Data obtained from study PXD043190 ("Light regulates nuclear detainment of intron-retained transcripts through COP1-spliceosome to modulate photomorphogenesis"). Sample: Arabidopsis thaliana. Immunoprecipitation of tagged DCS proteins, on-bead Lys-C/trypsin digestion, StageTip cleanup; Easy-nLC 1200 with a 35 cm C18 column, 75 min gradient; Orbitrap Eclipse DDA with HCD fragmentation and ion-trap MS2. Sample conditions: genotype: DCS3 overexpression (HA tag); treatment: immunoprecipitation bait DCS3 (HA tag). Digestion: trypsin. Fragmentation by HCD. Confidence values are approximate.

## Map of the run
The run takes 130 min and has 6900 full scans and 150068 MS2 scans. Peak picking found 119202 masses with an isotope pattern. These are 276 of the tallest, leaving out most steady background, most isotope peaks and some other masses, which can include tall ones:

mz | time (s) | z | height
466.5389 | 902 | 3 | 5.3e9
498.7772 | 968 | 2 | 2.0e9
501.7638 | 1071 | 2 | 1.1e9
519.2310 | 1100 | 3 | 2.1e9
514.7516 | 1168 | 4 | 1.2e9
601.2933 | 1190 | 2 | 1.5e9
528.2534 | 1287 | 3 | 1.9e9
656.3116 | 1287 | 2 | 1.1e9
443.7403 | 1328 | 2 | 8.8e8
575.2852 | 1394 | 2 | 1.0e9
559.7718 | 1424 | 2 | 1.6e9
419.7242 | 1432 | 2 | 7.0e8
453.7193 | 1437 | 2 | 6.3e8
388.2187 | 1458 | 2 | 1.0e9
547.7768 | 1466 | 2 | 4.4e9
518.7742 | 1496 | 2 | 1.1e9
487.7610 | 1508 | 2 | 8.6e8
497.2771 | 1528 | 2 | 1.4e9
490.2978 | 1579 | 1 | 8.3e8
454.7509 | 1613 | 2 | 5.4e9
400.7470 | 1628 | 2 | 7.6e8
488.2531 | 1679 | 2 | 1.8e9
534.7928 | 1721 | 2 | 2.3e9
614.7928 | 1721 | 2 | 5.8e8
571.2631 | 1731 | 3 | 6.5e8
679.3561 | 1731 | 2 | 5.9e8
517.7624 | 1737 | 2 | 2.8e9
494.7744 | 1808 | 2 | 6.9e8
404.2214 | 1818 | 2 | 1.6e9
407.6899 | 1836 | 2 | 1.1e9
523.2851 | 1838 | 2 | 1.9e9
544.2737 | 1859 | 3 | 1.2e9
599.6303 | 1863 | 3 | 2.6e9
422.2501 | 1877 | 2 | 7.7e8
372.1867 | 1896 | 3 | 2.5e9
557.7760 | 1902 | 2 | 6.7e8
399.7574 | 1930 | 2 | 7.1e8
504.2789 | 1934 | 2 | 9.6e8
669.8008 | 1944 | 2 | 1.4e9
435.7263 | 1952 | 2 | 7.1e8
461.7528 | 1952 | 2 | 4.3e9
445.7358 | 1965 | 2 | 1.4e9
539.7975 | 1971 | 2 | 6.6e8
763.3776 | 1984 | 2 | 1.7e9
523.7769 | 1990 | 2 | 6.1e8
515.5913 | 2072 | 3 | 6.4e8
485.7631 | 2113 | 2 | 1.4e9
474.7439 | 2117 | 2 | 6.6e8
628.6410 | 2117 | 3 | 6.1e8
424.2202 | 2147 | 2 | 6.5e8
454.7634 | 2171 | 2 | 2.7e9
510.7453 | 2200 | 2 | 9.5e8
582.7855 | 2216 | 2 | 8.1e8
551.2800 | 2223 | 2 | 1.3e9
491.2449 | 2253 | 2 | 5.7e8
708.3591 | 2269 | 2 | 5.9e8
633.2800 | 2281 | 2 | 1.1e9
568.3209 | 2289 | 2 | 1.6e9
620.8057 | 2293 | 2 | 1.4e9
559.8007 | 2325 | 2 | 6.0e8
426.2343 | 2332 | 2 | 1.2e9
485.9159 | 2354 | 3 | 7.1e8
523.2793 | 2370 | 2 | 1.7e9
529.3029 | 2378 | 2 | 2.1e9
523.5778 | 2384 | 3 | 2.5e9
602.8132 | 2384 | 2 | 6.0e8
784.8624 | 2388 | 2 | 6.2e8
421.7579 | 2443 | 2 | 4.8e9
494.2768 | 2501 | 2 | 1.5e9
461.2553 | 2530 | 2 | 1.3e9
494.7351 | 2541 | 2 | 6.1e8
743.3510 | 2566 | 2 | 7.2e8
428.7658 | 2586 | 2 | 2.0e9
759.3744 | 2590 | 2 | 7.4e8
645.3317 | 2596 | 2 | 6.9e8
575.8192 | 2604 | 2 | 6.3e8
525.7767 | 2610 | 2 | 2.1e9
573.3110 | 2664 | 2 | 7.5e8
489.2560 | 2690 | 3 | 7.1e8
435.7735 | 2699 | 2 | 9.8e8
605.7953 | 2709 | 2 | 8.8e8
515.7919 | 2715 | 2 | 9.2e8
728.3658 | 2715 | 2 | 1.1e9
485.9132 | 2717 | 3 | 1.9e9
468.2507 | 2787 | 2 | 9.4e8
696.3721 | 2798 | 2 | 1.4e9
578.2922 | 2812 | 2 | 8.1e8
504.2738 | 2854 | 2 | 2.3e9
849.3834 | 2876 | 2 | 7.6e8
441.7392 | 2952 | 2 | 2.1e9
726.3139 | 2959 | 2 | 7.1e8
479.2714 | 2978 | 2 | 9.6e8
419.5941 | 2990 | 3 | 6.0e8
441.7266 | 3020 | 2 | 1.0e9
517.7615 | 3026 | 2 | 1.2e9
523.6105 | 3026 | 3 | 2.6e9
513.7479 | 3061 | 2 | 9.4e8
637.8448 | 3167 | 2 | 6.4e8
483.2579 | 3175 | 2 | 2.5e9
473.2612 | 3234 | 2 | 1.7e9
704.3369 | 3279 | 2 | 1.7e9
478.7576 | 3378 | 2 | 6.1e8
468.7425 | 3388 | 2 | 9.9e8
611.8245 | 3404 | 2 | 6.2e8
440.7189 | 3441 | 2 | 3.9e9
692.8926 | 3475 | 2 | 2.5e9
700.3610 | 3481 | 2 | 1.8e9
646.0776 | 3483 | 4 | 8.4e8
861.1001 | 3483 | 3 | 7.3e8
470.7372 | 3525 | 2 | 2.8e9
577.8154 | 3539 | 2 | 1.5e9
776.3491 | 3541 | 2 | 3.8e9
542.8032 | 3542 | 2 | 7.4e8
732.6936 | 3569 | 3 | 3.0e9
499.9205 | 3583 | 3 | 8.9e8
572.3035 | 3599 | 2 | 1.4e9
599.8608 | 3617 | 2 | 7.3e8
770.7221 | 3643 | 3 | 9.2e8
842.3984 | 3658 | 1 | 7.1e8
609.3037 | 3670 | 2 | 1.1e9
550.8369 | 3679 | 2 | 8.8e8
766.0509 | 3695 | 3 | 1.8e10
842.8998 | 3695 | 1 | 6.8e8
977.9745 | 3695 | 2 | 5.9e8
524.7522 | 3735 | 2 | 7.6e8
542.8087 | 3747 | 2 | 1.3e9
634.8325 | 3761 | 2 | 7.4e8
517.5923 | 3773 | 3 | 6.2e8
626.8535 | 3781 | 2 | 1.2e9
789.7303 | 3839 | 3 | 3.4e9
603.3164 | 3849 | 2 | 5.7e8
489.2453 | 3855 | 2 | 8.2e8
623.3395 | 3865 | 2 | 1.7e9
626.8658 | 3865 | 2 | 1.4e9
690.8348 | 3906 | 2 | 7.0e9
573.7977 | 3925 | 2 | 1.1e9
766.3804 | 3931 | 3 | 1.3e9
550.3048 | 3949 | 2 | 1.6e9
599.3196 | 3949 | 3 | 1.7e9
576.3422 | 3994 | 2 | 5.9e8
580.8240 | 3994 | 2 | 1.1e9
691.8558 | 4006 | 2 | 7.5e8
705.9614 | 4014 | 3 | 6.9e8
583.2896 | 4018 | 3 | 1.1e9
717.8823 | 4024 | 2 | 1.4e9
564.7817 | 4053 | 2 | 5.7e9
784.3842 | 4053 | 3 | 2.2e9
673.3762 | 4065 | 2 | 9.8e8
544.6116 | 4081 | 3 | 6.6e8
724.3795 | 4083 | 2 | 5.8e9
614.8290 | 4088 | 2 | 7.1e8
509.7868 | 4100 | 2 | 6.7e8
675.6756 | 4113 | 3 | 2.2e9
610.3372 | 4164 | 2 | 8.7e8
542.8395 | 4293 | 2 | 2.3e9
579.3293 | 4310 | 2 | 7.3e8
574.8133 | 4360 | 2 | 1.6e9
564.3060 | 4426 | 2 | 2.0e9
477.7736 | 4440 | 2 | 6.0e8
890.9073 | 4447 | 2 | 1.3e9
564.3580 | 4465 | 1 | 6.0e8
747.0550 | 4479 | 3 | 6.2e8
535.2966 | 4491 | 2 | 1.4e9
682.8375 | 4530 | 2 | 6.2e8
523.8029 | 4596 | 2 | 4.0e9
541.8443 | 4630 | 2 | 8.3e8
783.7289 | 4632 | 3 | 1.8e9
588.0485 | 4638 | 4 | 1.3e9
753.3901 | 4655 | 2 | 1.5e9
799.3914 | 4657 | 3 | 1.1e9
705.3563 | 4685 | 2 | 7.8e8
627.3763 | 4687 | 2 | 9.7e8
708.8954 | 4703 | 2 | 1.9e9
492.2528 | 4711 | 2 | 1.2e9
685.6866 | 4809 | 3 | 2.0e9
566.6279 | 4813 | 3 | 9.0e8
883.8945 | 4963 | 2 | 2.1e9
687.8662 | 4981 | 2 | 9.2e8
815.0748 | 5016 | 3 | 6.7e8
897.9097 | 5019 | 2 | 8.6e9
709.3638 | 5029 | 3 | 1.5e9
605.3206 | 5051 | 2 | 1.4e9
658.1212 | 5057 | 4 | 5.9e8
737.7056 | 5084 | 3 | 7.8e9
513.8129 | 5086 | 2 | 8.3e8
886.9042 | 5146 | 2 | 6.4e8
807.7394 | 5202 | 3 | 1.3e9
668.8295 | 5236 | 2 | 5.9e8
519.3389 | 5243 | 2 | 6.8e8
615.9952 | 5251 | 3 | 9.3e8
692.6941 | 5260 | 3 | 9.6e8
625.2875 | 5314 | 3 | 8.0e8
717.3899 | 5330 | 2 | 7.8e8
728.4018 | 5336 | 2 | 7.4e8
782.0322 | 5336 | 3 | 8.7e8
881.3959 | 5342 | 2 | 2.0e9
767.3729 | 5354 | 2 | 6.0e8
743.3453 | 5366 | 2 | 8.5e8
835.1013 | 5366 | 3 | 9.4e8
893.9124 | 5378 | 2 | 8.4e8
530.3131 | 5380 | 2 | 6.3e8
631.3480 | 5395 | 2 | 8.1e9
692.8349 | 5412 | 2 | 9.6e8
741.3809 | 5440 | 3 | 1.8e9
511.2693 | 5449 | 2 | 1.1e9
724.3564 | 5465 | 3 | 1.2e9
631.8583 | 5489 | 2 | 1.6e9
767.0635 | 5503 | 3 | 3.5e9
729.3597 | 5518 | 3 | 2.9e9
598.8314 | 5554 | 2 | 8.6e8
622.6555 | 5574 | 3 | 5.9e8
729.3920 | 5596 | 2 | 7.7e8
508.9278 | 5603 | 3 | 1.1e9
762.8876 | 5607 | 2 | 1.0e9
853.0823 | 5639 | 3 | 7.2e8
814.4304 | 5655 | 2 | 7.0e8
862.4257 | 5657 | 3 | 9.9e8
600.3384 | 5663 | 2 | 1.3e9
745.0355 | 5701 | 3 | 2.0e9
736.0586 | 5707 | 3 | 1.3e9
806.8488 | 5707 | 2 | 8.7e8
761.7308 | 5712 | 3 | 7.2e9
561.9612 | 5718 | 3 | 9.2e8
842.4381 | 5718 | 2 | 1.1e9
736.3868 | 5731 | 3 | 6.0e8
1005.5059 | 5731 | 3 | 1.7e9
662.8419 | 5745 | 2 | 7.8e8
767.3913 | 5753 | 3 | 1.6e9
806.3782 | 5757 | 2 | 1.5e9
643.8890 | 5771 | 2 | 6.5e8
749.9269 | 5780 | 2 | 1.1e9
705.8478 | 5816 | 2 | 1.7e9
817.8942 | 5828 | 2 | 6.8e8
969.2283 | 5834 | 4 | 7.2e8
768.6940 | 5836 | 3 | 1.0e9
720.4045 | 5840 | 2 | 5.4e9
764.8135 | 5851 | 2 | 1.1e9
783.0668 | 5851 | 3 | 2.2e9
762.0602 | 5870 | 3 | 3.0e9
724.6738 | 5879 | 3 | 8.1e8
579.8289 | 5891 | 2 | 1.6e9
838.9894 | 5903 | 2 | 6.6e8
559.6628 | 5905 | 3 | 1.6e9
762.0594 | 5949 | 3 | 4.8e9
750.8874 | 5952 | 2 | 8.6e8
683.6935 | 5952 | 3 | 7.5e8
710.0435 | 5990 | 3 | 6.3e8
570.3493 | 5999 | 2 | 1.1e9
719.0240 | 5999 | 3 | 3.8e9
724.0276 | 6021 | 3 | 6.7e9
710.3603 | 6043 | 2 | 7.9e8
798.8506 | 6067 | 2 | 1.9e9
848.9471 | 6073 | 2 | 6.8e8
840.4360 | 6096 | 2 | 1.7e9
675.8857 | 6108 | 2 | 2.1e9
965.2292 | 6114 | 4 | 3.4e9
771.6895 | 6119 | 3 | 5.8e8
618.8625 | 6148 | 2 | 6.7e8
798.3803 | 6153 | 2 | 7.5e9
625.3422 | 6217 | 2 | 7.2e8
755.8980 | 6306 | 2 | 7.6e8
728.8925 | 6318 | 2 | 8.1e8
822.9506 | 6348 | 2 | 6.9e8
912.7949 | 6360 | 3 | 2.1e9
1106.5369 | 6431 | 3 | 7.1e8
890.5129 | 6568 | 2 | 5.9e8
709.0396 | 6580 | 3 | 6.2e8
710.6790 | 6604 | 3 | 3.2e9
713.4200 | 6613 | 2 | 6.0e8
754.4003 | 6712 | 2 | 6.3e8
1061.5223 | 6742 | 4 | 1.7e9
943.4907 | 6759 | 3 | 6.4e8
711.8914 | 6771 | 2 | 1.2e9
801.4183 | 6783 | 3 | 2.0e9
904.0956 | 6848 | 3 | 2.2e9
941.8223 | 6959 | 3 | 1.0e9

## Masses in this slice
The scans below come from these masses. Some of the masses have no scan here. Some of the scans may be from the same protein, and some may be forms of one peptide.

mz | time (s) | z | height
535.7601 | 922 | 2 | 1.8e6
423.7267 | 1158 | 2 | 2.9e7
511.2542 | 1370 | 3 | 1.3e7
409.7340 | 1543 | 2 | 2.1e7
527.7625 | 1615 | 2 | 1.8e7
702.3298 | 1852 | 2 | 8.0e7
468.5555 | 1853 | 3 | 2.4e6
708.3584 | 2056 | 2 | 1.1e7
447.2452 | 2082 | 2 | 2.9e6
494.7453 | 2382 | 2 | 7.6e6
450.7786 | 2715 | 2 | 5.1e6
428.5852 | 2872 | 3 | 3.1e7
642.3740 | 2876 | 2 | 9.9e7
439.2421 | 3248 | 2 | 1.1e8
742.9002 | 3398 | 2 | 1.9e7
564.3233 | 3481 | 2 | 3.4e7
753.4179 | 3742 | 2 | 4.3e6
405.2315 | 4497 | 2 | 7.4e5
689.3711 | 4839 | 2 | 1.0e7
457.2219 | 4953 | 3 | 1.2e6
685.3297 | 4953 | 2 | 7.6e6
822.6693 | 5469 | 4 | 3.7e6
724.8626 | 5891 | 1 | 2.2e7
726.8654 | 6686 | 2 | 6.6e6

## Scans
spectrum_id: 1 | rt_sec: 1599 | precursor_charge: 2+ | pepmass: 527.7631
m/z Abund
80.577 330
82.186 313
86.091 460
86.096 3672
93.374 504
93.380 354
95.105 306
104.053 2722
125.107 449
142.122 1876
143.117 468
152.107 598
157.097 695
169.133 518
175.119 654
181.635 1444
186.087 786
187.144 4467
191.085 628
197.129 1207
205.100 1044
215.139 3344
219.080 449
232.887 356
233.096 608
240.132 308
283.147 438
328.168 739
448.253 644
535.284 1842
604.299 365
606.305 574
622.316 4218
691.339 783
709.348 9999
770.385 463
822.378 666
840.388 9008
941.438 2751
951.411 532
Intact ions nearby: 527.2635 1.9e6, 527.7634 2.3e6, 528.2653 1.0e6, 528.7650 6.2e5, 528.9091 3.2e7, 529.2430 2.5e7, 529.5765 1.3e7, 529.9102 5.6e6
Sequences that fit: {"LTMSSSSVSR": "secure, 99%"}
Protein: Probable transcription factor At3g04930 (At3g04930, Q9CAV7)
Assignments: 86.096 = L/I immonium | 104.053 = M immonium | 175.119 = y1 | 187.144 = a2 | 191.085 = internal-MS-CO | 197.129 = b2-H2O | 205.100 = internal-TM-CO | 215.139 = b2 | 219.080 = internal-MS | 233.096 = internal-TM | 328.168 = b3-H2O | 448.253 = y4 | 535.284 = y5 | 604.299 = y6-H2O | 622.316 = y6 | 691.339 = y7-H2O | 709.348 = y7 | 822.378 = y8-H2O | 840.388 = y8 | 941.438 = y9

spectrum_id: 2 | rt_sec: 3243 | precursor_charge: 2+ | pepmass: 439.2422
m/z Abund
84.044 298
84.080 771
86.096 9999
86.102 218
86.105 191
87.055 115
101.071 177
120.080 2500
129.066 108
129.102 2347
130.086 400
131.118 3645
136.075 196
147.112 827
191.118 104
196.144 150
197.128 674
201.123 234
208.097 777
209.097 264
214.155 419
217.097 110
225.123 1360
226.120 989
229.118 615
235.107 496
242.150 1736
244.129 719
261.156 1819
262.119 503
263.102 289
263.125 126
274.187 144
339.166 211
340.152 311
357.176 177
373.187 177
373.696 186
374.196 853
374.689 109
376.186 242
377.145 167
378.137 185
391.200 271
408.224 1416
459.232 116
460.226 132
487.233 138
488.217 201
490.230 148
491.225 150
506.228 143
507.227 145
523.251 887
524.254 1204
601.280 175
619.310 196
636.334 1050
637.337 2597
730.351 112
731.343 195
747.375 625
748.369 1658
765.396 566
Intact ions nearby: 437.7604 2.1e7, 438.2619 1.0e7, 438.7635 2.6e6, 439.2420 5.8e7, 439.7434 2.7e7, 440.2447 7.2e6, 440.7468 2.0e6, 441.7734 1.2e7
Sequences that fit: {"LQLDFNK": "secure, 99%"}
Protein: Probable transcription factor At3g04930 (At3g04930, Q9CAV7)
Assignments: 84.044 = Q-NH3 immonium | 84.080 = K-NH3 immonium | 86.096 = L/I immonium | 87.055 = N immonium | 101.071 = Q immonium | 120.080 = F immonium | 129.102 = y1-H2O | 130.086 = y1-NH3 | 147.112 = y1 | 201.123 = internal-LD-CO | 214.155 = a2 | 225.123 = b2-NH3 | 229.118 = internal-LD | 235.107 = internal-DF-CO | 242.150 = b2 | 244.129 = y2-NH3 | 261.156 = y2 | 262.119 = internal-FN | 263.102 = internal-DF | 357.176 = internal-QLD | 373.696 = y6-H2O^2+ | 376.186 = internal-LDF | 377.145 = internal-DFN | 391.200 = y3-NH3 | 408.224 = y3 | 490.230 = internal-LDFN | 506.228 = y4-NH3 | 523.251 = y4 | 619.310 = y5-NH3 | 636.334 = y5

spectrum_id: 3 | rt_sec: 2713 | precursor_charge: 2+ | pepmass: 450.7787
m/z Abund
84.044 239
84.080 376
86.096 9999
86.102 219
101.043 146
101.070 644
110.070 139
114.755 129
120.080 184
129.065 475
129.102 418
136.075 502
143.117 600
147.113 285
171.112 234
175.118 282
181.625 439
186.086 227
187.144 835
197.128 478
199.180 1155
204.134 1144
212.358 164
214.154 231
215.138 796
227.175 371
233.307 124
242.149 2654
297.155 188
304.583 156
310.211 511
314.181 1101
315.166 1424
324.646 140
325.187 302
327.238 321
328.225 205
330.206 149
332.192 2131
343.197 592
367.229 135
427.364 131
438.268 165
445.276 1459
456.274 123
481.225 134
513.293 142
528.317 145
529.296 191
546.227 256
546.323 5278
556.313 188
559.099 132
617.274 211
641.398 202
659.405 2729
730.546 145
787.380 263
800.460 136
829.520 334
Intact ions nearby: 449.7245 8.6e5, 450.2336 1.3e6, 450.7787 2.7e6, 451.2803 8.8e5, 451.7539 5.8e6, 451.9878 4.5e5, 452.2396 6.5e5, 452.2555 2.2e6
Sequences that fit: {"AGLITIQGK": "secure, 99%"}
Protein: Rhodanese-like domain-containing protein 9, chloroplastic (STR9, O48529)
Assignments: 84.044 = Q-NH3 immonium | 84.080 = K-NH3 immonium | 86.096 = L/I immonium | 101.070 = a2 | 129.065 = b2 | 129.102 = y1-H2O | 143.117 = internal-GL-CO | 147.113 = y1 | 171.112 = internal-GL | 186.086 = internal-QG | 187.144 = internal-IT-CO | 197.128 = internal-IT-H2O | 199.180 = internal-LI-CO | 204.134 = y2 | 214.154 = a3 | 215.138 = internal-IT | 227.175 = internal-LI | 242.149 = b3 | 310.211 = internal-LIT-H2O | 314.181 = y3-H2O | 315.166 = y3-NH3 | 325.187 = internal-TIQ-H2O | 328.225 = internal-LIT | 330.206 = y6^2+ | 332.192 = y3 | 343.197 = internal-TIQ | 438.268 = b5-H2O | 445.276 = y4 | 528.317 = y5-H2O | 529.296 = y5-NH3 | 546.323 = y5 | 641.398 = y6-H2O | 659.405 = y6

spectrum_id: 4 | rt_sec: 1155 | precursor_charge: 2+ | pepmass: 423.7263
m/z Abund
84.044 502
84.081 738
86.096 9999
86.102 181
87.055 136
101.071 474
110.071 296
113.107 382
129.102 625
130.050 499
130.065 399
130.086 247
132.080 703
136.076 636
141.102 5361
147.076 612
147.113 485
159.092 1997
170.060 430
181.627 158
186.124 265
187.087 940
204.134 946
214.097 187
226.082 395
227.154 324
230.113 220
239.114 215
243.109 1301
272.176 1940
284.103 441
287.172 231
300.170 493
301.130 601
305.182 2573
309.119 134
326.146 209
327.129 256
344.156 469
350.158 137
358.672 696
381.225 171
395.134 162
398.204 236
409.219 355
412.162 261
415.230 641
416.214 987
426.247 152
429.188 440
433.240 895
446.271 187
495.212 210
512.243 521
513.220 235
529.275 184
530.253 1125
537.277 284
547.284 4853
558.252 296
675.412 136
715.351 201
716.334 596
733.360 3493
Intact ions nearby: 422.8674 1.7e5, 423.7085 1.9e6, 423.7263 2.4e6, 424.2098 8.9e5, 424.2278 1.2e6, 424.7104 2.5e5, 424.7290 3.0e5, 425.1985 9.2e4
Sequences that fit: {"IWNQTGK": "secure, 99%"}
Protein: Probable transcription factor At3g04930 (At3g04930, Q9CAV7) (or a close relative)
Assignments: 84.044 = Q-NH3 immonium | 84.081 = K-NH3 immonium | 86.096 = L/I immonium | 87.055 = N immonium | 101.071 = Q immonium | 129.102 = y1-H2O | 130.086 = y1-NH3 | 147.113 = y1 | 159.092 = W immonium | 186.124 = y2-H2O | 204.134 = y2 | 230.113 = internal-QT | 243.109 = internal-NQ | 272.176 = a2 | 287.172 = y3-H2O | 300.170 = b2 | 301.130 = internal-WN | 305.182 = y3 | 326.146 = internal-NQT-H2O | 344.156 = internal-NQT | 358.672 = y6-NH3^2+ | 415.230 = y4-H2O | 416.214 = y4-NH3 | 429.188 = internal-WNQ | 433.240 = y4 | 529.275 = y5-H2O | 530.253 = y5-NH3 | 547.284 = y5 | 715.351 = y6-H2O | 716.334 = y6-NH3 | 733.360 = y6

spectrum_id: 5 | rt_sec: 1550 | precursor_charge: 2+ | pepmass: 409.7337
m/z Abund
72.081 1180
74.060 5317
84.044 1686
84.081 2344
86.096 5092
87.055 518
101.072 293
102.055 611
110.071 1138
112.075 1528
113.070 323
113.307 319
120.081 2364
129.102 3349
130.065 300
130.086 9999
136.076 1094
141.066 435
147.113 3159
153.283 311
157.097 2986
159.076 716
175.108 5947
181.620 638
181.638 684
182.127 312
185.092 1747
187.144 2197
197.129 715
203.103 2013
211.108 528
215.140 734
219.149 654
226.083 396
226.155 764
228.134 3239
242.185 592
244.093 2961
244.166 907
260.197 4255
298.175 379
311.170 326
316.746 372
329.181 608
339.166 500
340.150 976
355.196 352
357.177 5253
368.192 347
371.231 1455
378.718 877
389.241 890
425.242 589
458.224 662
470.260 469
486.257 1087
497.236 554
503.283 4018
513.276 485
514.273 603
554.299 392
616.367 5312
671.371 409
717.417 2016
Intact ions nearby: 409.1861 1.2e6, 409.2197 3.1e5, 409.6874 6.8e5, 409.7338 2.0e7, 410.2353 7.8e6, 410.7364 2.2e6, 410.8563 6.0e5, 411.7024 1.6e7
Sequences that fit: {"TTLNELK": "secure, 99%"}
Protein: Probable transcription factor At3g04930 (At3g04930, Q9CAV7)
Assignments: 74.060 = a1 | 84.044 = E-H2O immonium | 84.081 = K-NH3 immonium | 86.096 = L/I immonium | 87.055 = N immonium | 102.055 = E immonium | 129.102 = y1-H2O | 130.086 = y1-NH3 | 147.113 = y1 | 175.108 = a2 | 185.092 = b2-H2O | 187.144 = internal-TL-CO | 197.129 = internal-TL-H2O | 203.103 = b2 | 215.140 = internal-TL | 226.083 = internal-NE-H2O | 228.134 = internal-LN | 242.185 = y2-H2O | 244.093 = internal-NE | 260.197 = y2 | 298.175 = b3-H2O | 311.170 = internal-TLN-H2O | 329.181 = internal-TLN | 339.166 = internal-LNE-H2O | 357.177 = internal-LNE | 371.231 = y3-H2O | 389.241 = y3 | 458.224 = internal-TLNE | 470.260 = internal-LNEL | 486.257 = y4-NH3 | 503.283 = y4 | 616.367 = y5 | 717.417 = y6

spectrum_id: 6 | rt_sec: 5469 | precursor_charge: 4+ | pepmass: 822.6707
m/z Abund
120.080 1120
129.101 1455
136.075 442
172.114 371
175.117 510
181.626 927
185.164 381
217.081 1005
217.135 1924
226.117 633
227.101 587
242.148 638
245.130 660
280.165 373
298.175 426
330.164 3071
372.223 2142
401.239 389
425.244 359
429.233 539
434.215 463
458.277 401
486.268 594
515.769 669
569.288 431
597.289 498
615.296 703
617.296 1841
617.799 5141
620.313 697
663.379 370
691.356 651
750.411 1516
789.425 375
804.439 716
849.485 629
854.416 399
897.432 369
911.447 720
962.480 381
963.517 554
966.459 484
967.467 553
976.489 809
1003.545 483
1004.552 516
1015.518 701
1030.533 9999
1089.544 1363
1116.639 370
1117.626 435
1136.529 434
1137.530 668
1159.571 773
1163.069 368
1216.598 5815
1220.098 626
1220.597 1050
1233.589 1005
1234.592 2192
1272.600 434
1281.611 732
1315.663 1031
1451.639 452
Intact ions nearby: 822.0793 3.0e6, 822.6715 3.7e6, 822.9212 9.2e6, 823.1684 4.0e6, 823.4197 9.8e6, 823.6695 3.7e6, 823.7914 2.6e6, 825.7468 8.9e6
Sequences that fit: {"MLAGLLKPDDTEGPDREIPEFNVSYKPQK": "probable, 90%"}
Protein: ABC transporter E family member 2 (ABCE2, Q8LPJ4)
Assignments: 120.080 = F immonium | 129.101 = y1-H2O | 136.075 = Y immonium | 217.135 = a2 | 242.148 = y4-NH3^2+ | 245.130 = b2 | 372.223 = y3 | 425.244 = y7^2+ | 458.277 = a5 | 486.268 = b5 | 620.313 = y10^2+ | 663.379 = y5 | 750.411 = y6 | 849.485 = y7 | 854.416 = y22^3+ | 911.447 = b17-NH3^2+ | 963.517 = y8 | 976.489 = b18^2+ | 1089.544 = b20^2+ | 1163.069 = b21^2+ | 1220.098 = b22^2+ | 1220.597 = b22^2+ M+1 | 1272.600 = y22-NH3^2+

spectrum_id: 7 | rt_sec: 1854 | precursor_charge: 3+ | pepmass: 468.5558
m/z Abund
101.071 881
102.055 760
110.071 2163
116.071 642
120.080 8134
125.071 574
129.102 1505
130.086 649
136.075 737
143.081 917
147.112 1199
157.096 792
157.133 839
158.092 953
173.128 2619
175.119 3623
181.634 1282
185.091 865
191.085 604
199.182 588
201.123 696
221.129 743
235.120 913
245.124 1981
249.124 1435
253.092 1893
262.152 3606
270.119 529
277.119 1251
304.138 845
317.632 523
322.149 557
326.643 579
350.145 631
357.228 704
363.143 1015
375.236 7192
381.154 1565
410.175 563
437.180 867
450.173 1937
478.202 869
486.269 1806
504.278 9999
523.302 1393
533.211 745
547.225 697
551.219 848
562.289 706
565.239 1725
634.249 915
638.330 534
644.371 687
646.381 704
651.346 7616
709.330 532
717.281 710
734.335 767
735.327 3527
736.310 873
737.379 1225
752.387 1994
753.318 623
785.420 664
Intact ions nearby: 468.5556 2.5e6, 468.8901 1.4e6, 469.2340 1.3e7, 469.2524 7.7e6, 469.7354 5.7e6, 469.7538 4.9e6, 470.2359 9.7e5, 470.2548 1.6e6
Sequences that fit: {"SPHDQSTFEISR": "secure, 99%"}
Protein: Probable transcription factor At3g04930 (At3g04930, Q9CAV7)
Assignments: 101.071 = Q immonium | 102.055 = E immonium | 110.071 = H immonium | 120.080 = F immonium | 157.096 = a2 | 158.092 = y1-NH3 | 173.128 = internal-IS-CO | 175.119 = y1 | 185.091 = b2 | 201.123 = internal-IS | 221.129 = internal-TF-CO | 235.120 = internal-PH | 245.124 = y2-NH3 | 249.124 = internal-TF | 253.092 = internal-HD | 262.152 = y2 | 277.119 = internal-FE | 304.138 = b3-H2O | 317.632 = b6-H2O^2+ | 322.149 = b3 | 326.643 = b6^2+ | 350.145 = internal-PHD | 357.228 = y3-H2O | 375.236 = y3 | 381.154 = internal-HDQ | 437.180 = b4 | 478.202 = internal-PHDQ | 486.269 = y4-H2O | 504.278 = y4 | 547.225 = b5-H2O | 565.239 = b5 | 651.346 = y5 | 752.387 = y6 | 753.318 = b7

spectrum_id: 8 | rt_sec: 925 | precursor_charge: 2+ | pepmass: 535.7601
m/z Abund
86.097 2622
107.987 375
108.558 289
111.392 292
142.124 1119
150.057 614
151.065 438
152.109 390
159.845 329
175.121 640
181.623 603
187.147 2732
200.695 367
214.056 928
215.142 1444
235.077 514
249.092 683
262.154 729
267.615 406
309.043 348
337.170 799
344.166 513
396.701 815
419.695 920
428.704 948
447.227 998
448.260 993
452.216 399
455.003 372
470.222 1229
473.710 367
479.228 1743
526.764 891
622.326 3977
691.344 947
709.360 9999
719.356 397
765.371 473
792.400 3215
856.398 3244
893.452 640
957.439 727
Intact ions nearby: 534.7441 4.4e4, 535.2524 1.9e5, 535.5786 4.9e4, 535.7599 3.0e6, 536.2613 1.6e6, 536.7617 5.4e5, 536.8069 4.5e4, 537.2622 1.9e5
Compared with scan 1, this peptide measures about 15.99 Da heavier. Recurring here: that scan's b2, y1, y4, y6 and y7. Shifted by that mass: that scan's y8 to 856.398, y9 to 957.439.
Sequences that fit: {"LTM[+15.9949]SSSSVSR": "secure, 99%"}
Protein: Probable transcription factor At3g04930 (At3g04930, Q9CAV7)
Assignments: 86.097 = L/I immonium | 175.121 = y1 | 187.147 = a2 | 215.142 = b2 | 235.077 = internal-M[+15.9949]S | 249.092 = internal-TM[+15.9949] | 262.154 = y2 | 344.166 = b3-H2O | 396.701 = y8-CH4SO^2+ | 419.695 = y8-H2O^2+ | 428.704 = y8^2+ | 447.227 = y9-CH4SO^2+ | 448.260 = y4 | 470.222 = y9-H2O^2+ | 479.228 = y9^2+ | 526.764 = precursor-H2O^2+ | 622.326 = y6 | 691.344 = y7-H2O | 709.360 = y7 | 792.400 = y8-CH4SO | 856.398 = y8 | 893.452 = y9-CH4SO | 957.439 = y9

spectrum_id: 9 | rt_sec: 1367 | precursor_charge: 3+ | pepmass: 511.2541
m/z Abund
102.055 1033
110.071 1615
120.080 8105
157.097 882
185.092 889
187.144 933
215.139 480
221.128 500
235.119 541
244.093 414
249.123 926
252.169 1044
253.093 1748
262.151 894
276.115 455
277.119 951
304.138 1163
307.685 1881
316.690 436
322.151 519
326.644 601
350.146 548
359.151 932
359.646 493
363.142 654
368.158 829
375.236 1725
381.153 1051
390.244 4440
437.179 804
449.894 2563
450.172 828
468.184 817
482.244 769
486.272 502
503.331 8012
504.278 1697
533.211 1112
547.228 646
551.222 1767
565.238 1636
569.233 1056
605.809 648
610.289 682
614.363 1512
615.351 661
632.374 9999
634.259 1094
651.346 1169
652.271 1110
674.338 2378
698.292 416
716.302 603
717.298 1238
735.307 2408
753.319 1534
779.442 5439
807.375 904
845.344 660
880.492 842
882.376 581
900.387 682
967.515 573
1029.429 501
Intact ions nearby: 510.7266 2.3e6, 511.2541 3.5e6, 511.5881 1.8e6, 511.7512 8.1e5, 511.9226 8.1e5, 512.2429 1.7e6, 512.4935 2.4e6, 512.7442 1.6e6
Compared with scan 7, this peptide measures about 128.09 Da heavier. Shared peaks include scan 7's b2, b3, b4, b5 and b7. Shifted by that mass: that scan's y2 to 390.244 (y3 here), y3 to 503.331 (y4 here), y4 to 632.374 (y5 here), y5 to 779.442 (y6 here), y6 to 880.492 (y7 here).
Sequences that fit: {"SPHDQSTFEISRK": "secure, 99%"}
Protein: Probable transcription factor At3g04930 (At3g04930, Q9CAV7)
Assignments: 102.055 = E immonium | 110.071 = H immonium | 120.080 = F immonium | 157.097 = a2 | 185.092 = b2 | 221.128 = internal-TF-CO | 235.119 = internal-PH | 244.093 = internal-DQ | 249.123 = internal-TF | 252.169 = y4^2+ | 253.093 = internal-HD | 277.119 = internal-FE | 304.138 = b3-H2O | 307.685 = y5-H2O^2+ | 316.690 = y5^2+ | 322.151 = b3 | 350.146 = internal-PHD | 368.158 = b7-H2O^2+ | 381.153 = internal-HDQ | 390.244 = y3 | 437.179 = b4 | 449.894 = y11^3+ | 468.184 = internal-HDQS | 482.244 = y12^3+ | 503.331 = y4 | 547.228 = b5-H2O | 565.238 = b5 | 605.809 = y10^2+ | 614.363 = y5-H2O | 615.351 = y5-NH3 | 632.374 = y5 | 634.259 = b6-H2O | 652.271 = b6 | 674.338 = y11^2+ | 735.307 = b7-H2O | 753.319 = b7 | 779.442 = y6 | 880.492 = y7 | 882.376 = b8-H2O | 900.387 = b8 | 967.515 = y8 | 1029.429 = b9

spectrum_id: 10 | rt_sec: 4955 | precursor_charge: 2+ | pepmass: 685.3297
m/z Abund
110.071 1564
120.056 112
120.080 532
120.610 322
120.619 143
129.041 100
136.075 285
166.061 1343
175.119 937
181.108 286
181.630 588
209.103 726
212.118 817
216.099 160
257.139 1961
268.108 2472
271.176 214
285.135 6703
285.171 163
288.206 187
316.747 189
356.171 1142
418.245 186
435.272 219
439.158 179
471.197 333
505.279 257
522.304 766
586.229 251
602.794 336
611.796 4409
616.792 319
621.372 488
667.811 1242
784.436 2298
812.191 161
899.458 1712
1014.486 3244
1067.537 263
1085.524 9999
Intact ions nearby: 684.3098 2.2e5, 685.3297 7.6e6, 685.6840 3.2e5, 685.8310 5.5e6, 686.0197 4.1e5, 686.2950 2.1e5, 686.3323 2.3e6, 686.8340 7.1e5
Sequences that fit: {"FHADDYVSFLR": "secure, 99%"}
Protein: Histone deacetylase 19 (HDA19, O22446)
Assignments: 110.071 = H immonium | 120.080 = F immonium | 136.075 = Y immonium | 175.119 = y1 | 181.108 = internal-HA-CO | 209.103 = internal-HA | 257.139 = a2 | 271.176 = y2-NH3 | 285.135 = b2 | 288.206 = y2 | 356.171 = b3 | 418.245 = y3-NH3 | 435.272 = y3 | 439.158 = internal-HADD | 471.197 = b4 | 505.279 = y4-NH3 | 522.304 = y4 | 586.229 = b5 | 602.794 = y10-H2O^2+ | 611.796 = y10^2+ | 621.372 = y5 | 784.436 = y6 | 899.458 = y7 | 1014.486 = y8 | 1085.524 = y9

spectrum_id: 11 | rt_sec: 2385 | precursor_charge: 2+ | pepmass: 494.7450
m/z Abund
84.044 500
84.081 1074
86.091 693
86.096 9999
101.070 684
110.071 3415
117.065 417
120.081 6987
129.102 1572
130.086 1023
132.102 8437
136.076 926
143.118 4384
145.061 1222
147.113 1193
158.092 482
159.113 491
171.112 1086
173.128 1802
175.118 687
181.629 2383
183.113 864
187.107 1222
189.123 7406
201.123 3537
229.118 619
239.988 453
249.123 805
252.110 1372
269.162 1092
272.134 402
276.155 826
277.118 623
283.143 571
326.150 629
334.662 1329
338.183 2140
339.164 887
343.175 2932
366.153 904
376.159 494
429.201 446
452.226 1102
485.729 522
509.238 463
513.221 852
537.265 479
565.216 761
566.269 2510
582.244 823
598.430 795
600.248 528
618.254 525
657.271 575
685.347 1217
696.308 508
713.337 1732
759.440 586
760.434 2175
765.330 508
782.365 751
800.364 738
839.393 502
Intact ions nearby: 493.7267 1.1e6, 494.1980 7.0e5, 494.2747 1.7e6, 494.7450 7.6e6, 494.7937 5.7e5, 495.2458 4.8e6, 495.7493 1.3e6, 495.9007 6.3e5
Sequences that fit: {"TVHNNFSGL": "secure, 99%"}
Protein: Rhodanese-like domain-containing protein 9, chloroplastic (STR9, O48529)
Assignments: 86.096 = L/I immonium | 110.071 = H immonium | 117.065 = internal-SG-CO | 120.081 = F immonium | 132.102 = y1 | 145.061 = internal-SG | 171.112 = y2-H2O | 173.128 = a2 | 183.113 = b2-H2O | 189.123 = y2 | 201.123 = b2 | 252.110 = internal-HN | 276.155 = y3 | 338.183 = b3 | 366.153 = internal-HNN | 376.159 = internal-NNF | 429.201 = b8^2+ | 452.226 = b4 | 513.221 = internal-HNNF | 537.265 = y5 | 566.269 = b5 | 685.347 = a6 | 696.308 = b6-NH3 | 713.337 = b6 | 782.365 = b7-H2O | 800.364 = b7

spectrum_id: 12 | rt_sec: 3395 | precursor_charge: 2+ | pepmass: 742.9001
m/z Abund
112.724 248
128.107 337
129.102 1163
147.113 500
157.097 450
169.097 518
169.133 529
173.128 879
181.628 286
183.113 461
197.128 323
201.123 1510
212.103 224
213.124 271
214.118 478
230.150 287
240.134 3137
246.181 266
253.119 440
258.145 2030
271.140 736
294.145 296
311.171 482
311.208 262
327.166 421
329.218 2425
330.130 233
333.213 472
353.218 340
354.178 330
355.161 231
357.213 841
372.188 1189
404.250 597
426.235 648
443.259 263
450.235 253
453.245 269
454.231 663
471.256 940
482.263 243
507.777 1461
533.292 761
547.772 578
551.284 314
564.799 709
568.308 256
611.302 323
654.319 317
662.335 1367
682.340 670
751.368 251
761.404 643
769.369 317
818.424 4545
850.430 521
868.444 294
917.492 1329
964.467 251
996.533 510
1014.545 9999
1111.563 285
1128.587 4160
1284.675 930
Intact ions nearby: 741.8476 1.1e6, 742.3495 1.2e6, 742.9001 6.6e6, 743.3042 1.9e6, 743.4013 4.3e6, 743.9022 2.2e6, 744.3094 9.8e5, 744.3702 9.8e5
Sequences that fit: {"VTGVNPVGVEEASVK": "secure, 99%"}
Protein: Histone deacetylase 19 (HDA19, O22446)
Assignments: 129.102 = y1-H2O | 147.113 = y1 | 157.097 = internal-GV | 169.133 = internal-PV-CO | 173.128 = a2 | 183.113 = b2-H2O | 197.128 = internal-PV | 201.123 = b2 | 212.103 = internal-NP | 214.118 = internal-VN | 230.150 = a3 | 240.134 = b3-H2O | 246.181 = y2 | 258.145 = b3 | 271.140 = internal-GVN | 311.171 = internal-VNP | 329.218 = a4 | 330.130 = internal-EEA | 333.213 = y3 | 353.218 = internal-PVGV | 357.213 = b4 | 372.188 = internal-TGVN | 404.250 = y4 | 443.259 = a5 | 453.245 = b5-H2O | 454.231 = b5-NH3 | 471.256 = b5 | 482.263 = internal-PVGVE | 507.777 = y10^2+ | 533.292 = y5 | 551.284 = b6-NH3 | 564.799 = y11^2+ | 568.308 = b6 | 611.302 = internal-PVGVEE | 662.335 = y6 | 761.404 = y7 | 818.424 = y8 | 917.492 = y9 | 996.533 = y10-H2O | 1014.545 = y10 | 1111.563 = y11-NH3 | 1128.587 = y11 | 1284.675 = y13

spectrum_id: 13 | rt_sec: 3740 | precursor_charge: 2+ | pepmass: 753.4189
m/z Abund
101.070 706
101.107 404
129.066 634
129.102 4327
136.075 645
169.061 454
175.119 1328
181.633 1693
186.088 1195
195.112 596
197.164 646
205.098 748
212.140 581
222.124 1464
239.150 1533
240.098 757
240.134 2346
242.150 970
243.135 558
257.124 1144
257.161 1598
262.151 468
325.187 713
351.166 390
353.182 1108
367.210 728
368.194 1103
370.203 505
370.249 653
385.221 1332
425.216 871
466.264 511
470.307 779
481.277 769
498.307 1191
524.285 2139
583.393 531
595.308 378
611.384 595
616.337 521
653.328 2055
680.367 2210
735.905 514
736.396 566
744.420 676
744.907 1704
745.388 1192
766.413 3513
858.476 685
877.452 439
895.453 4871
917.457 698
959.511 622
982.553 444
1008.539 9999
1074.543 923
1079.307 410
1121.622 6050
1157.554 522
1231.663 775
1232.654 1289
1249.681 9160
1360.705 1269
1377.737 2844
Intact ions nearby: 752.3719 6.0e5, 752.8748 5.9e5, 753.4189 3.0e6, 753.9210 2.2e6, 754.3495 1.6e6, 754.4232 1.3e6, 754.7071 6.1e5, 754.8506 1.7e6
Sequences that fit: {"KQQILELEVYSR": "secure, 99%"}
Protein: Probable transcription factor At3g04930 (At3g04930, Q9CAV7)
Assignments: 101.070 = Q immonium | 101.107 = a1 | 136.075 = Y immonium | 175.119 = y1 | 239.150 = b2-H2O | 240.134 = b2-NH3 | 242.150 = internal-QI | 243.135 = internal-LE | 257.124 = internal-QQ | 257.161 = b2 | 262.151 = y2 | 367.210 = b3-H2O | 368.194 = b3-NH3 | 385.221 = b3 | 425.216 = y3 | 470.307 = a4 | 481.277 = b4-NH3 | 498.307 = b4 | 524.285 = y4 | 583.393 = a5 | 611.384 = b5 | 616.337 = y10-H2O^2+ | 653.328 = y5 | 680.367 = y11-H2O^2+ | 744.420 = precursor-H2O^2+ | 744.907 = precursor-NH3^2+ | 766.413 = y6 | 877.452 = y7-H2O | 895.453 = y7 | 982.553 = b8 | 1008.539 = y8 | 1121.622 = y9 | 1231.663 = y10-H2O | 1232.654 = y10-NH3 | 1249.681 = y10 | 1360.705 = y11-NH3 | 1377.737 = y11

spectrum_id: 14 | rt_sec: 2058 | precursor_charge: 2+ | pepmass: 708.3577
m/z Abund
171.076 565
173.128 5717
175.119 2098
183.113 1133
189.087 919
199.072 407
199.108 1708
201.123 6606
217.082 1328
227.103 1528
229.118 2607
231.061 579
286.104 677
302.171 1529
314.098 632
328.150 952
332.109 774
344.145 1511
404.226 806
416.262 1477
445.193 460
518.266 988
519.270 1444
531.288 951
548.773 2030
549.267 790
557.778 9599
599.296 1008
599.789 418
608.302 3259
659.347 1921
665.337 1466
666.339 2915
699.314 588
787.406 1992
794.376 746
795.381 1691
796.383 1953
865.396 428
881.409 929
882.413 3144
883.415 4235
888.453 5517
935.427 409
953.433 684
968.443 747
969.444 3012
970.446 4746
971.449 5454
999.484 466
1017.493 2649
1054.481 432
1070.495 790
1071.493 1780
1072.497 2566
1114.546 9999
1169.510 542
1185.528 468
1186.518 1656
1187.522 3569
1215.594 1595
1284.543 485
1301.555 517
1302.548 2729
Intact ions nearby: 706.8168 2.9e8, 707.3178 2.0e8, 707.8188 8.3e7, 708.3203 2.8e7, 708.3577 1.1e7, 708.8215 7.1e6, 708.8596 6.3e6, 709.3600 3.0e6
Sequences that fit: {"SITPETQQDQIR": "secure, 99%"}
Protein: Histone deacetylase 19 (HDA19, O22446)
Assignments: 173.128 = a2 | 175.119 = y1 | 183.113 = b2-H2O | 199.108 = internal-TP | 201.123 = b2 | 227.103 = internal-PE | 302.171 = b3 | 328.150 = internal-TPE | 416.262 = y3 | 531.288 = y4 | 548.773 = y9-H2O^2+ | 549.267 = y9-NH3^2+ | 557.778 = y9^2+ | 599.296 = y10-H2O^2+ | 599.789 = y10-NH3^2+ | 608.302 = y10^2+ | 659.347 = y5 | 787.406 = y6 | 888.453 = y7 | 999.484 = y8-H2O | 1017.493 = y8 | 1114.546 = y9 | 1215.594 = y10

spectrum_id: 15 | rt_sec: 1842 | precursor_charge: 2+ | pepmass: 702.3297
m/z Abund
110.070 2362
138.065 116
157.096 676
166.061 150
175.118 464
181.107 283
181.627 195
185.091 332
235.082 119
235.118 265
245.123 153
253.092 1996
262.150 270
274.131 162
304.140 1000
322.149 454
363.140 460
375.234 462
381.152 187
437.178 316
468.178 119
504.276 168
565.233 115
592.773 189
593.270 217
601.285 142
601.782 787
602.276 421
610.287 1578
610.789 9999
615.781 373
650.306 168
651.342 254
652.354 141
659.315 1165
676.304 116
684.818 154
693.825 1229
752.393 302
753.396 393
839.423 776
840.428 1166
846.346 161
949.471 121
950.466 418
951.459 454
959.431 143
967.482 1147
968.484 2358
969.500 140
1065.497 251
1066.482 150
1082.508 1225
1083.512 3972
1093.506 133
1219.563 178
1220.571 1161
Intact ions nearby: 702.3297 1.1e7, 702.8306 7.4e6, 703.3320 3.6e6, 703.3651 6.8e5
The same neutral mass as scan 7, in a different charge state and at about the same time. Recurring here: that scan's b4, b5, y1, y2, y3, y4, y5 and y6.
Sequences that fit: {"SPHDQSTFEISR": "secure, 99%"}
Protein: Probable transcription factor At3g04930 (At3g04930, Q9CAV7)
Assignments: 110.070 = H immonium | 157.096 = a2 | 175.118 = y1 | 185.091 = b2 | 245.123 = y2-NH3 | 262.150 = y2 | 304.140 = b3-H2O | 322.149 = b3 | 375.234 = y3 | 381.152 = internal-HDQ | 437.178 = b4 | 504.276 = y4 | 565.233 = b5 | 601.285 = y10-H2O^2+ | 610.287 = y10^2+ | 650.306 = y11-NH3^2+ | 651.342 = y5 | 752.393 = y6 | 839.423 = y7 | 949.471 = y8-H2O | 967.482 = y8 | 1082.508 = y9 | 1219.563 = y10

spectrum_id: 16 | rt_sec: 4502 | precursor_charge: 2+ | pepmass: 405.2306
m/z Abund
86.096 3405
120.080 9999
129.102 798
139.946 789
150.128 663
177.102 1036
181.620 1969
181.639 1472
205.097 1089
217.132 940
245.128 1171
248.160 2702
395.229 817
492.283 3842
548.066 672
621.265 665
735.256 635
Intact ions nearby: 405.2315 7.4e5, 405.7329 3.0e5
Sequences that fit: {"FGLPFTK": "secure, 98%"}
Protein: Rhodanese-like domain-containing protein 9, chloroplastic (STR9, O48529)
Assignments: 86.096 = L/I immonium | 120.080 = F immonium | 129.102 = y1-H2O | 177.102 = a2 | 205.097 = b2 | 217.132 = internal-PF-CO | 245.128 = internal-PF | 248.160 = y2 | 395.229 = y3 | 492.283 = y4

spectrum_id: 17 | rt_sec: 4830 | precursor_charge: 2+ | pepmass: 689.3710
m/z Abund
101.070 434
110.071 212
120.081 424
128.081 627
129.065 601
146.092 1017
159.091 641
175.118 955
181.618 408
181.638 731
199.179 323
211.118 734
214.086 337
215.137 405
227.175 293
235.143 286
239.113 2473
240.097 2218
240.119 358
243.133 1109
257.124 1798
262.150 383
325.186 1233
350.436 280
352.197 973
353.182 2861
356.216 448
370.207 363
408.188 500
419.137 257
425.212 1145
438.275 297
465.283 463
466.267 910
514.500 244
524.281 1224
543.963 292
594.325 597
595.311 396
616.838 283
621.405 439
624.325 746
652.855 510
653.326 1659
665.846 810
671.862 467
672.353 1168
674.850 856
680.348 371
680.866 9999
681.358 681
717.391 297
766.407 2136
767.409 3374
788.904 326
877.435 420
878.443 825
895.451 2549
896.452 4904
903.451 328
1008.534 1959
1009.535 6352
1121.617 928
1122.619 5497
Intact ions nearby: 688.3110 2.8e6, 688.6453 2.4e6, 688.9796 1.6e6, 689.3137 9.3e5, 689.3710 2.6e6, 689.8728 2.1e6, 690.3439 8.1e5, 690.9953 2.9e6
Relative to scan 13, the neutral mass is about 128.10 Da lighter. Recurring here: scan 13's y2, y3, y4, y5, y6, y7, y8 and y9. Moved by the same mass: that scan's b3 to 257.124 (b2 here), b4 to 370.207 (b3 here).
Sequences that fit: {"QQILELEVYSR": "secure, 99%"}
Protein: Probable transcription factor At3g04930 (At3g04930, Q9CAV7) (or a close relative)
Assignments: 101.070 = a1 | 175.118 = y1 | 199.179 = internal-IL-CO | 215.137 = internal-LE-CO | 227.175 = internal-IL | 239.113 = b2-H2O | 240.097 = b2-NH3 | 243.133 = internal-LE | 257.124 = b2 | 262.150 = y2 | 352.197 = b3-H2O | 353.182 = b3-NH3 | 356.216 = internal-ILE | 370.207 = b3 | 408.188 = y3-NH3 | 425.212 = y3 | 465.283 = b4-H2O | 466.267 = b4-NH3 | 524.281 = y4 | 594.325 = b5-H2O | 595.311 = b5-NH3 | 653.326 = y5 | 766.407 = y6 | 877.435 = y7-H2O | 895.451 = y7 | 1008.534 = y8 | 1121.617 = y9

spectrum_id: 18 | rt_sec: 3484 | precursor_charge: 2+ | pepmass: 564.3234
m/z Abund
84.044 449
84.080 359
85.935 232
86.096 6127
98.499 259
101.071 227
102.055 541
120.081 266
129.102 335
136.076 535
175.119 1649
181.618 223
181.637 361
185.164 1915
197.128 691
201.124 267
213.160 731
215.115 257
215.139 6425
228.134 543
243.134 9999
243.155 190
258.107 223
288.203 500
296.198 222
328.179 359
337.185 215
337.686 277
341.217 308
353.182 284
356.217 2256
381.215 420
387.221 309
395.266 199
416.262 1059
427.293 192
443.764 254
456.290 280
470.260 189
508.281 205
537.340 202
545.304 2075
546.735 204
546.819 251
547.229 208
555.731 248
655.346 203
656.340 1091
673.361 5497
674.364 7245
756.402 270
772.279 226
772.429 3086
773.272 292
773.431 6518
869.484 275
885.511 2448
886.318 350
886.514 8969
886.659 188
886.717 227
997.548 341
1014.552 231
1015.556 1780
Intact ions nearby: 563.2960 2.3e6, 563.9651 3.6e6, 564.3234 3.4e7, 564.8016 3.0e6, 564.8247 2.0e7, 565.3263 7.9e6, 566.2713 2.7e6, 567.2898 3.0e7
Sequences that fit: {"LELVQEQIR": "secure, 99%"}
Protein: Probable transcription factor At3g04930 (At3g04930, Q9CAV7) (or a close relative)
Assignments: 84.044 = E-H2O immonium | 86.096 = L/I immonium | 101.071 = Q immonium | 102.055 = E immonium | 175.119 = y1 | 185.164 = internal-LV-CO | 213.160 = internal-LV | 215.139 = a2 | 228.134 = internal-VQ | 243.134 = b2 | 258.107 = internal-QE | 288.203 = y2 | 328.179 = y5-H2O^2+ | 337.185 = y5^2+ | 341.217 = internal-LVQ | 356.217 = b3 | 416.262 = y3 | 470.260 = internal-ELVQ | 545.304 = y4 | 655.346 = y5-H2O | 656.340 = y5-NH3 | 673.361 = y5 | 772.429 = y6 | 885.511 = y7 | 1014.552 = y8

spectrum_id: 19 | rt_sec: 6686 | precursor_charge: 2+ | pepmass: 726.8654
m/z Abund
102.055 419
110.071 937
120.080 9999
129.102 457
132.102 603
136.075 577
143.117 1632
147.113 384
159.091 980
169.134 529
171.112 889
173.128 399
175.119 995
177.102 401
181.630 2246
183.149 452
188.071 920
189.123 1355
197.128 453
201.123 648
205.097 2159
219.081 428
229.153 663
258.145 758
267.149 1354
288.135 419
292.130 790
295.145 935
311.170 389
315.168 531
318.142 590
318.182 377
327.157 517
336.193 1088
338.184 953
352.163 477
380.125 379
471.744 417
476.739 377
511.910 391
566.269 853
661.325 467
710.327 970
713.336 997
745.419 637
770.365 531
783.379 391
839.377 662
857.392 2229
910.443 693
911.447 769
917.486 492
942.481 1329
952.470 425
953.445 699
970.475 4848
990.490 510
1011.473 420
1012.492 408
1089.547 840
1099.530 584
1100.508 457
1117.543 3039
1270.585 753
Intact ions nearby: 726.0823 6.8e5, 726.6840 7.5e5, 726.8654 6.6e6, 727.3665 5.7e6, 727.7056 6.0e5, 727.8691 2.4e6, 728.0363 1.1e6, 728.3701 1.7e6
Against scan 11, the neutral mass is about 464.24 Da heavier. Shared peaks include that scan's b2, b3, b5, b6, y1 and y2. Moved by the same mass, divided by the ion's charge: scan 11's b8^2+ to 661.325 (b12^2+ here).
Sequences that fit: {"TVHNNFSGLFFGL": "secure, 99%"}
Protein: Rhodanese-like domain-containing protein 9, chloroplastic (STR9, O48529)
Assignments: 110.071 = H immonium | 120.080 = F immonium | 132.102 = y1 | 171.112 = y2-H2O | 173.128 = a2 | 177.102 = internal-FG-CO | 189.123 = y2 | 201.123 = b2 | 205.097 = internal-FG | 258.145 = internal-SGL | 267.149 = internal-FF-CO | 292.130 = internal-FSG | 295.145 = internal-FF | 318.182 = y3-H2O | 336.193 = y3 | 338.184 = b3 | 352.163 = internal-FFG | 476.739 = b9-H2O^2+ | 566.269 = b5 | 661.325 = b12^2+ | 713.336 = b6 | 839.377 = b8-H2O | 857.392 = b8 | 942.481 = a9 | 952.470 = b9-H2O | 953.445 = b9-NH3 | 970.475 = b9 | 1089.547 = a10 | 1099.530 = b10-H2O | 1100.508 = b10-NH3 | 1117.543 = b10

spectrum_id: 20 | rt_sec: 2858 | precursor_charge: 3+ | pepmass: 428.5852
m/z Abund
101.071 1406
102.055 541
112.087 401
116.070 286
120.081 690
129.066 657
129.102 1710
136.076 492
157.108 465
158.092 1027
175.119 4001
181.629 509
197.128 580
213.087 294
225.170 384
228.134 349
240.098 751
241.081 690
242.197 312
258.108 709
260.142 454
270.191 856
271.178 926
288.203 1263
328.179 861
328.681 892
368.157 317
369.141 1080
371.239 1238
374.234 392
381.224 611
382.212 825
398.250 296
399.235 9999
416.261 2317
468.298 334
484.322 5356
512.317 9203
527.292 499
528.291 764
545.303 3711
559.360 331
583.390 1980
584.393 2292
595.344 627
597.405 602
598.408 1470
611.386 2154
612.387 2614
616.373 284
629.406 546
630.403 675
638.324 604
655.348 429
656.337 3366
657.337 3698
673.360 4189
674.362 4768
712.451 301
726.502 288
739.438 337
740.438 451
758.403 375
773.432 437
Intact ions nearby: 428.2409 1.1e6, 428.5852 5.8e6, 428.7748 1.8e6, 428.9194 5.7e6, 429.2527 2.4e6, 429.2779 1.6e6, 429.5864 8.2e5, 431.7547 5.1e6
Against scan 18, the neutral mass is about 156.10 Da heavier. Shared peaks include scan 18's y1, y2, y3, y4 and y5. Shifted by that mass: scan 18's b2 to 399.235 (b3 here), b3 to 512.317 (b4 here).
Sequences that fit: {"RLELVQEQIR": "secure, 99%"}
Protein: Probable transcription factor At3g04930 (At3g04930, Q9CAV7) (or a close relative)
Assignments: 101.071 = Q immonium | 102.055 = E immonium | 112.087 = R-NH3 immonium | 157.108 = y1-H2O | 158.092 = y1-NH3 | 175.119 = y1 | 228.134 = internal-VQ | 240.098 = internal-QE-H2O | 242.197 = a2 | 258.108 = internal-QE | 270.191 = b2 | 271.178 = y2-NH3 | 288.203 = y2 | 328.179 = y5-H2O^2+ | 371.239 = a3 | 381.224 = b3-H2O | 382.212 = b3-NH3 | 398.250 = y3-H2O | 399.235 = b3 | 416.261 = y3 | 484.322 = a4 | 512.317 = b4 | 527.292 = y4-H2O | 545.303 = y4 | 583.390 = a5 | 611.386 = b5 | 655.348 = y5-H2O | 656.337 = y5-NH3 | 673.360 = y5 | 739.438 = b6

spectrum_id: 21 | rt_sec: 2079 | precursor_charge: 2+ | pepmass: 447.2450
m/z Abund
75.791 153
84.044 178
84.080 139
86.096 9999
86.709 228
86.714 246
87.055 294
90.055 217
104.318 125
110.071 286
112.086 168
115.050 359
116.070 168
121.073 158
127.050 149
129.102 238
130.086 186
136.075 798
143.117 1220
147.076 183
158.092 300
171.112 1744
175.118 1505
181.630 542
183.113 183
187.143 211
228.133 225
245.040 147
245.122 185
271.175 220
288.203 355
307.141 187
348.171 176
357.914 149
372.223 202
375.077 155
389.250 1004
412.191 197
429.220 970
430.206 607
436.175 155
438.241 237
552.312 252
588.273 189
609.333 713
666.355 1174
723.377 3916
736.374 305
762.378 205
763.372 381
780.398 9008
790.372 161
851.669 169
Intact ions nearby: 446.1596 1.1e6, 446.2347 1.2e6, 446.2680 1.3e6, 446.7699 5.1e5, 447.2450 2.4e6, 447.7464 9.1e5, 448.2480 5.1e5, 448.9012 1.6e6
Sequences that fit: {"LGGGGYTIR": "secure, 99%"}
Protein: Histone deacetylase 19 (HDA19, O22446) (or a close relative)
Assignments: 86.096 = L/I immonium | 87.055 = internal-GG-CO | 112.086 = R-NH3 immonium | 115.050 = internal-GG | 136.075 = Y immonium | 143.117 = a2 | 158.092 = y1-NH3 | 171.112 = b2 | 175.118 = y1 | 228.133 = b3 | 271.175 = y2-NH3 | 288.203 = y2 | 372.223 = y3-NH3 | 389.250 = y3 | 438.241 = precursor-H2O^2+ | 552.312 = y4 | 588.273 = b7-H2O | 609.333 = y5 | 666.355 = y6 | 723.377 = y7 | 763.372 = y8-NH3 | 780.398 = y8

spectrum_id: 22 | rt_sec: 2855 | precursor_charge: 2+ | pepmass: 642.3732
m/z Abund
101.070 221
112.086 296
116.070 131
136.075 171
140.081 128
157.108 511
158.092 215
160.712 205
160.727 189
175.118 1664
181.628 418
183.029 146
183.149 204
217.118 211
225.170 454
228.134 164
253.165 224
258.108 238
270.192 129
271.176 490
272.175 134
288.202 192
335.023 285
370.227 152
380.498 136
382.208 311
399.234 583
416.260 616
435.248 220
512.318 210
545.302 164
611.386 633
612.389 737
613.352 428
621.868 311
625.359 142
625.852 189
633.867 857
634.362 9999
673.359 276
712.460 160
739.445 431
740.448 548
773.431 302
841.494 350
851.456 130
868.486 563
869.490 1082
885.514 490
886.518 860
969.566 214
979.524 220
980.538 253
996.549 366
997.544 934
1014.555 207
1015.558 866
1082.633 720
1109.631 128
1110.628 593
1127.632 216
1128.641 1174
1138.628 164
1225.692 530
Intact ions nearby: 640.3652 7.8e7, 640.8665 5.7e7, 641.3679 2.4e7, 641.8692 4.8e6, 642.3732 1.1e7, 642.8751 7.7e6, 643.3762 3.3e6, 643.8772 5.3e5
Same neutral mass as scan 20, at another charge and at about the same time. Recurring here: that scan's b4, b5, b6, y1, y2, y3, y4 and y5.
Sequences that fit: {"RLELVQEQIR": "secure, 99%"}
Protein: Probable transcription factor At3g04930 (At3g04930, Q9CAV7) (or a close relative)
Assignments: 101.070 = Q immonium | 112.086 = R-NH3 immonium | 157.108 = y1-H2O | 158.092 = y1-NH3 | 175.118 = y1 | 253.165 = b2-NH3 | 270.192 = b2 | 271.176 = y2-NH3 | 288.202 = y2 | 370.227 = b6^2+ | 382.208 = b3-NH3 | 399.234 = b3 | 416.260 = y3 | 512.318 = b4 | 545.302 = y4 | 611.386 = b5 | 673.359 = y5 | 739.445 = b6 | 851.456 = b7-NH3 | 868.486 = b7 | 885.514 = y7 | 979.524 = b8-NH3 | 996.549 = b8 | 1014.555 = y8 | 1109.631 = b9 | 1127.632 = y9

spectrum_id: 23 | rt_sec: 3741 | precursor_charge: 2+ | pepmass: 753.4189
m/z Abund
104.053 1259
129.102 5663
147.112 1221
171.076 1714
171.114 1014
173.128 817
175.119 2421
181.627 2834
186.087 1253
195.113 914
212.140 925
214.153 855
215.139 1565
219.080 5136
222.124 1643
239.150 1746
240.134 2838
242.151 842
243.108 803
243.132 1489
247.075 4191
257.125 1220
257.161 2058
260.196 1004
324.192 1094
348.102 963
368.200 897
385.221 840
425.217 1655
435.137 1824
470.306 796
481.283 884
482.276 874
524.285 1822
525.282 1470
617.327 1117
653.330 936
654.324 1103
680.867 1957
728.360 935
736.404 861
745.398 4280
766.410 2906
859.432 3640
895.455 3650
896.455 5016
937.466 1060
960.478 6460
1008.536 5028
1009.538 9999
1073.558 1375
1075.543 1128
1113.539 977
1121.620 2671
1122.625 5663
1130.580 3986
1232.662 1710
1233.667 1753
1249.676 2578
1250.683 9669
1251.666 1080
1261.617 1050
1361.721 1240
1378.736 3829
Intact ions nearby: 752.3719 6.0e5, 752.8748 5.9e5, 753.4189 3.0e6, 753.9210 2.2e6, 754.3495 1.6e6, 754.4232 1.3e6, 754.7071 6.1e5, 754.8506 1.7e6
The same precursor as scan 13 and at about the same time. Shared peaks include scan 13's y3, y4, y5, y6, y7, y8, y9 and y10.
Sequences that fit: {"KQQILELEVYSR": "secure, 99%"}
Protein: Probable transcription factor At3g04930 (At3g04930, Q9CAV7)
Assignments: 175.119 = y1 | 239.150 = b2-H2O | 240.134 = b2-NH3 | 257.161 = b2 | 368.200 = b3-NH3 | 385.221 = b3 | 425.217 = y3 | 481.283 = b4-NH3 | 524.285 = y4 | 653.330 = y5 | 680.867 = y11-NH3^2+ | 766.410 = y6 | 895.455 = y7 | 1008.536 = y8 | 1121.620 = y9 | 1232.662 = y10-NH3 | 1233.667 = y10-NH3 M+1 | 1249.676 = y10
Likely interfering peptide: DMMGLTNQNNELK [z=2] - 147.112 = y1 | 247.075 = b2 | 260.196 = y2 | 435.137 = b4 | 617.327 = y5 | 859.432 = y7 | 960.478 = y8 | 1073.558 = y9 | 1130.580 = y10 | 1261.617 = y11

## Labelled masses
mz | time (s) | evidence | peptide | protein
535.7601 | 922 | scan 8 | LTM[+15.9949]SSSSVSR | At3g04930
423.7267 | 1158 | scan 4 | IWNQTGK | At3g04930 (or a close relative)
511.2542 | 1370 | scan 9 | SPHDQSTFEISRK | At3g04930
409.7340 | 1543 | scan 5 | TTLNELK | At3g04930
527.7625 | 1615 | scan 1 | LTMSSSSVSR | At3g04930
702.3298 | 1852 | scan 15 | SPHDQSTFEISR | At3g04930
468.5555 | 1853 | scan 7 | SPHDQSTFEISR | At3g04930
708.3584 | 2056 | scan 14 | SITPETQQDQIR | HDA19
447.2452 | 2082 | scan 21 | LGGGGYTIR | HDA19 (or a close relative)
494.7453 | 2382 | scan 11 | TVHNNFSGL | STR9
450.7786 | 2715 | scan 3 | AGLITIQGK | STR9
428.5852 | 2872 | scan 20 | RLELVQEQIR | At3g04930 (or a close relative)
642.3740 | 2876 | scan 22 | RLELVQEQIR | At3g04930 (or a close relative)
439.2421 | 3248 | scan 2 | LQLDFNK | At3g04930
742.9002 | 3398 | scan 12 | VTGVNPVGVEEASVK | HDA19
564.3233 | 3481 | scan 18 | LELVQEQIR | At3g04930 (or a close relative)
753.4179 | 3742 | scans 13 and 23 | KQQILELEVYSR | At3g04930
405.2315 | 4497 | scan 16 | FGLPFTK | STR9
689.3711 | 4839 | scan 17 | QQILELEVYSR | At3g04930 (or a close relative)
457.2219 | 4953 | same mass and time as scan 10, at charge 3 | FHADDYVSFLR | HDA19
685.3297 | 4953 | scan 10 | FHADDYVSFLR | HDA19
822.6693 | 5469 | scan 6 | MLAGLLKPDDTEGPDREIPEFNVSYKPQK | ABCE2
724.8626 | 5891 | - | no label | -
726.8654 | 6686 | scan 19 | TVHNNFSGLFFGL | STR9

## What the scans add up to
- Scans 1, 2, 4, 5, 7, 8, 9, 13, 15, 17, 18, 20, 22 and 23: 10 peptides of Probable transcription factor At3g04930 (At3g04930, Q9CAV7). These scans cover residues 182-188, 219-238, 288-297 and 422-450 of its 456 residues. 4 of the peptides could also come from a close relative.
- Scans 3, 11, 16 and 19: 4 peptides of Rhodanese-like domain-containing protein 9, chloroplastic (STR9, O48529). These scans cover residues 106-122 and 195-203 of its 234 residues.
- Scans 10, 12, 14 and 21: 4 peptides of Histone deacetylase 19 (HDA19, O22446). These scans cover residues 75-97, 306-314 and 468-482 of its 501 residues. 1 of the peptides could also come from a close relative.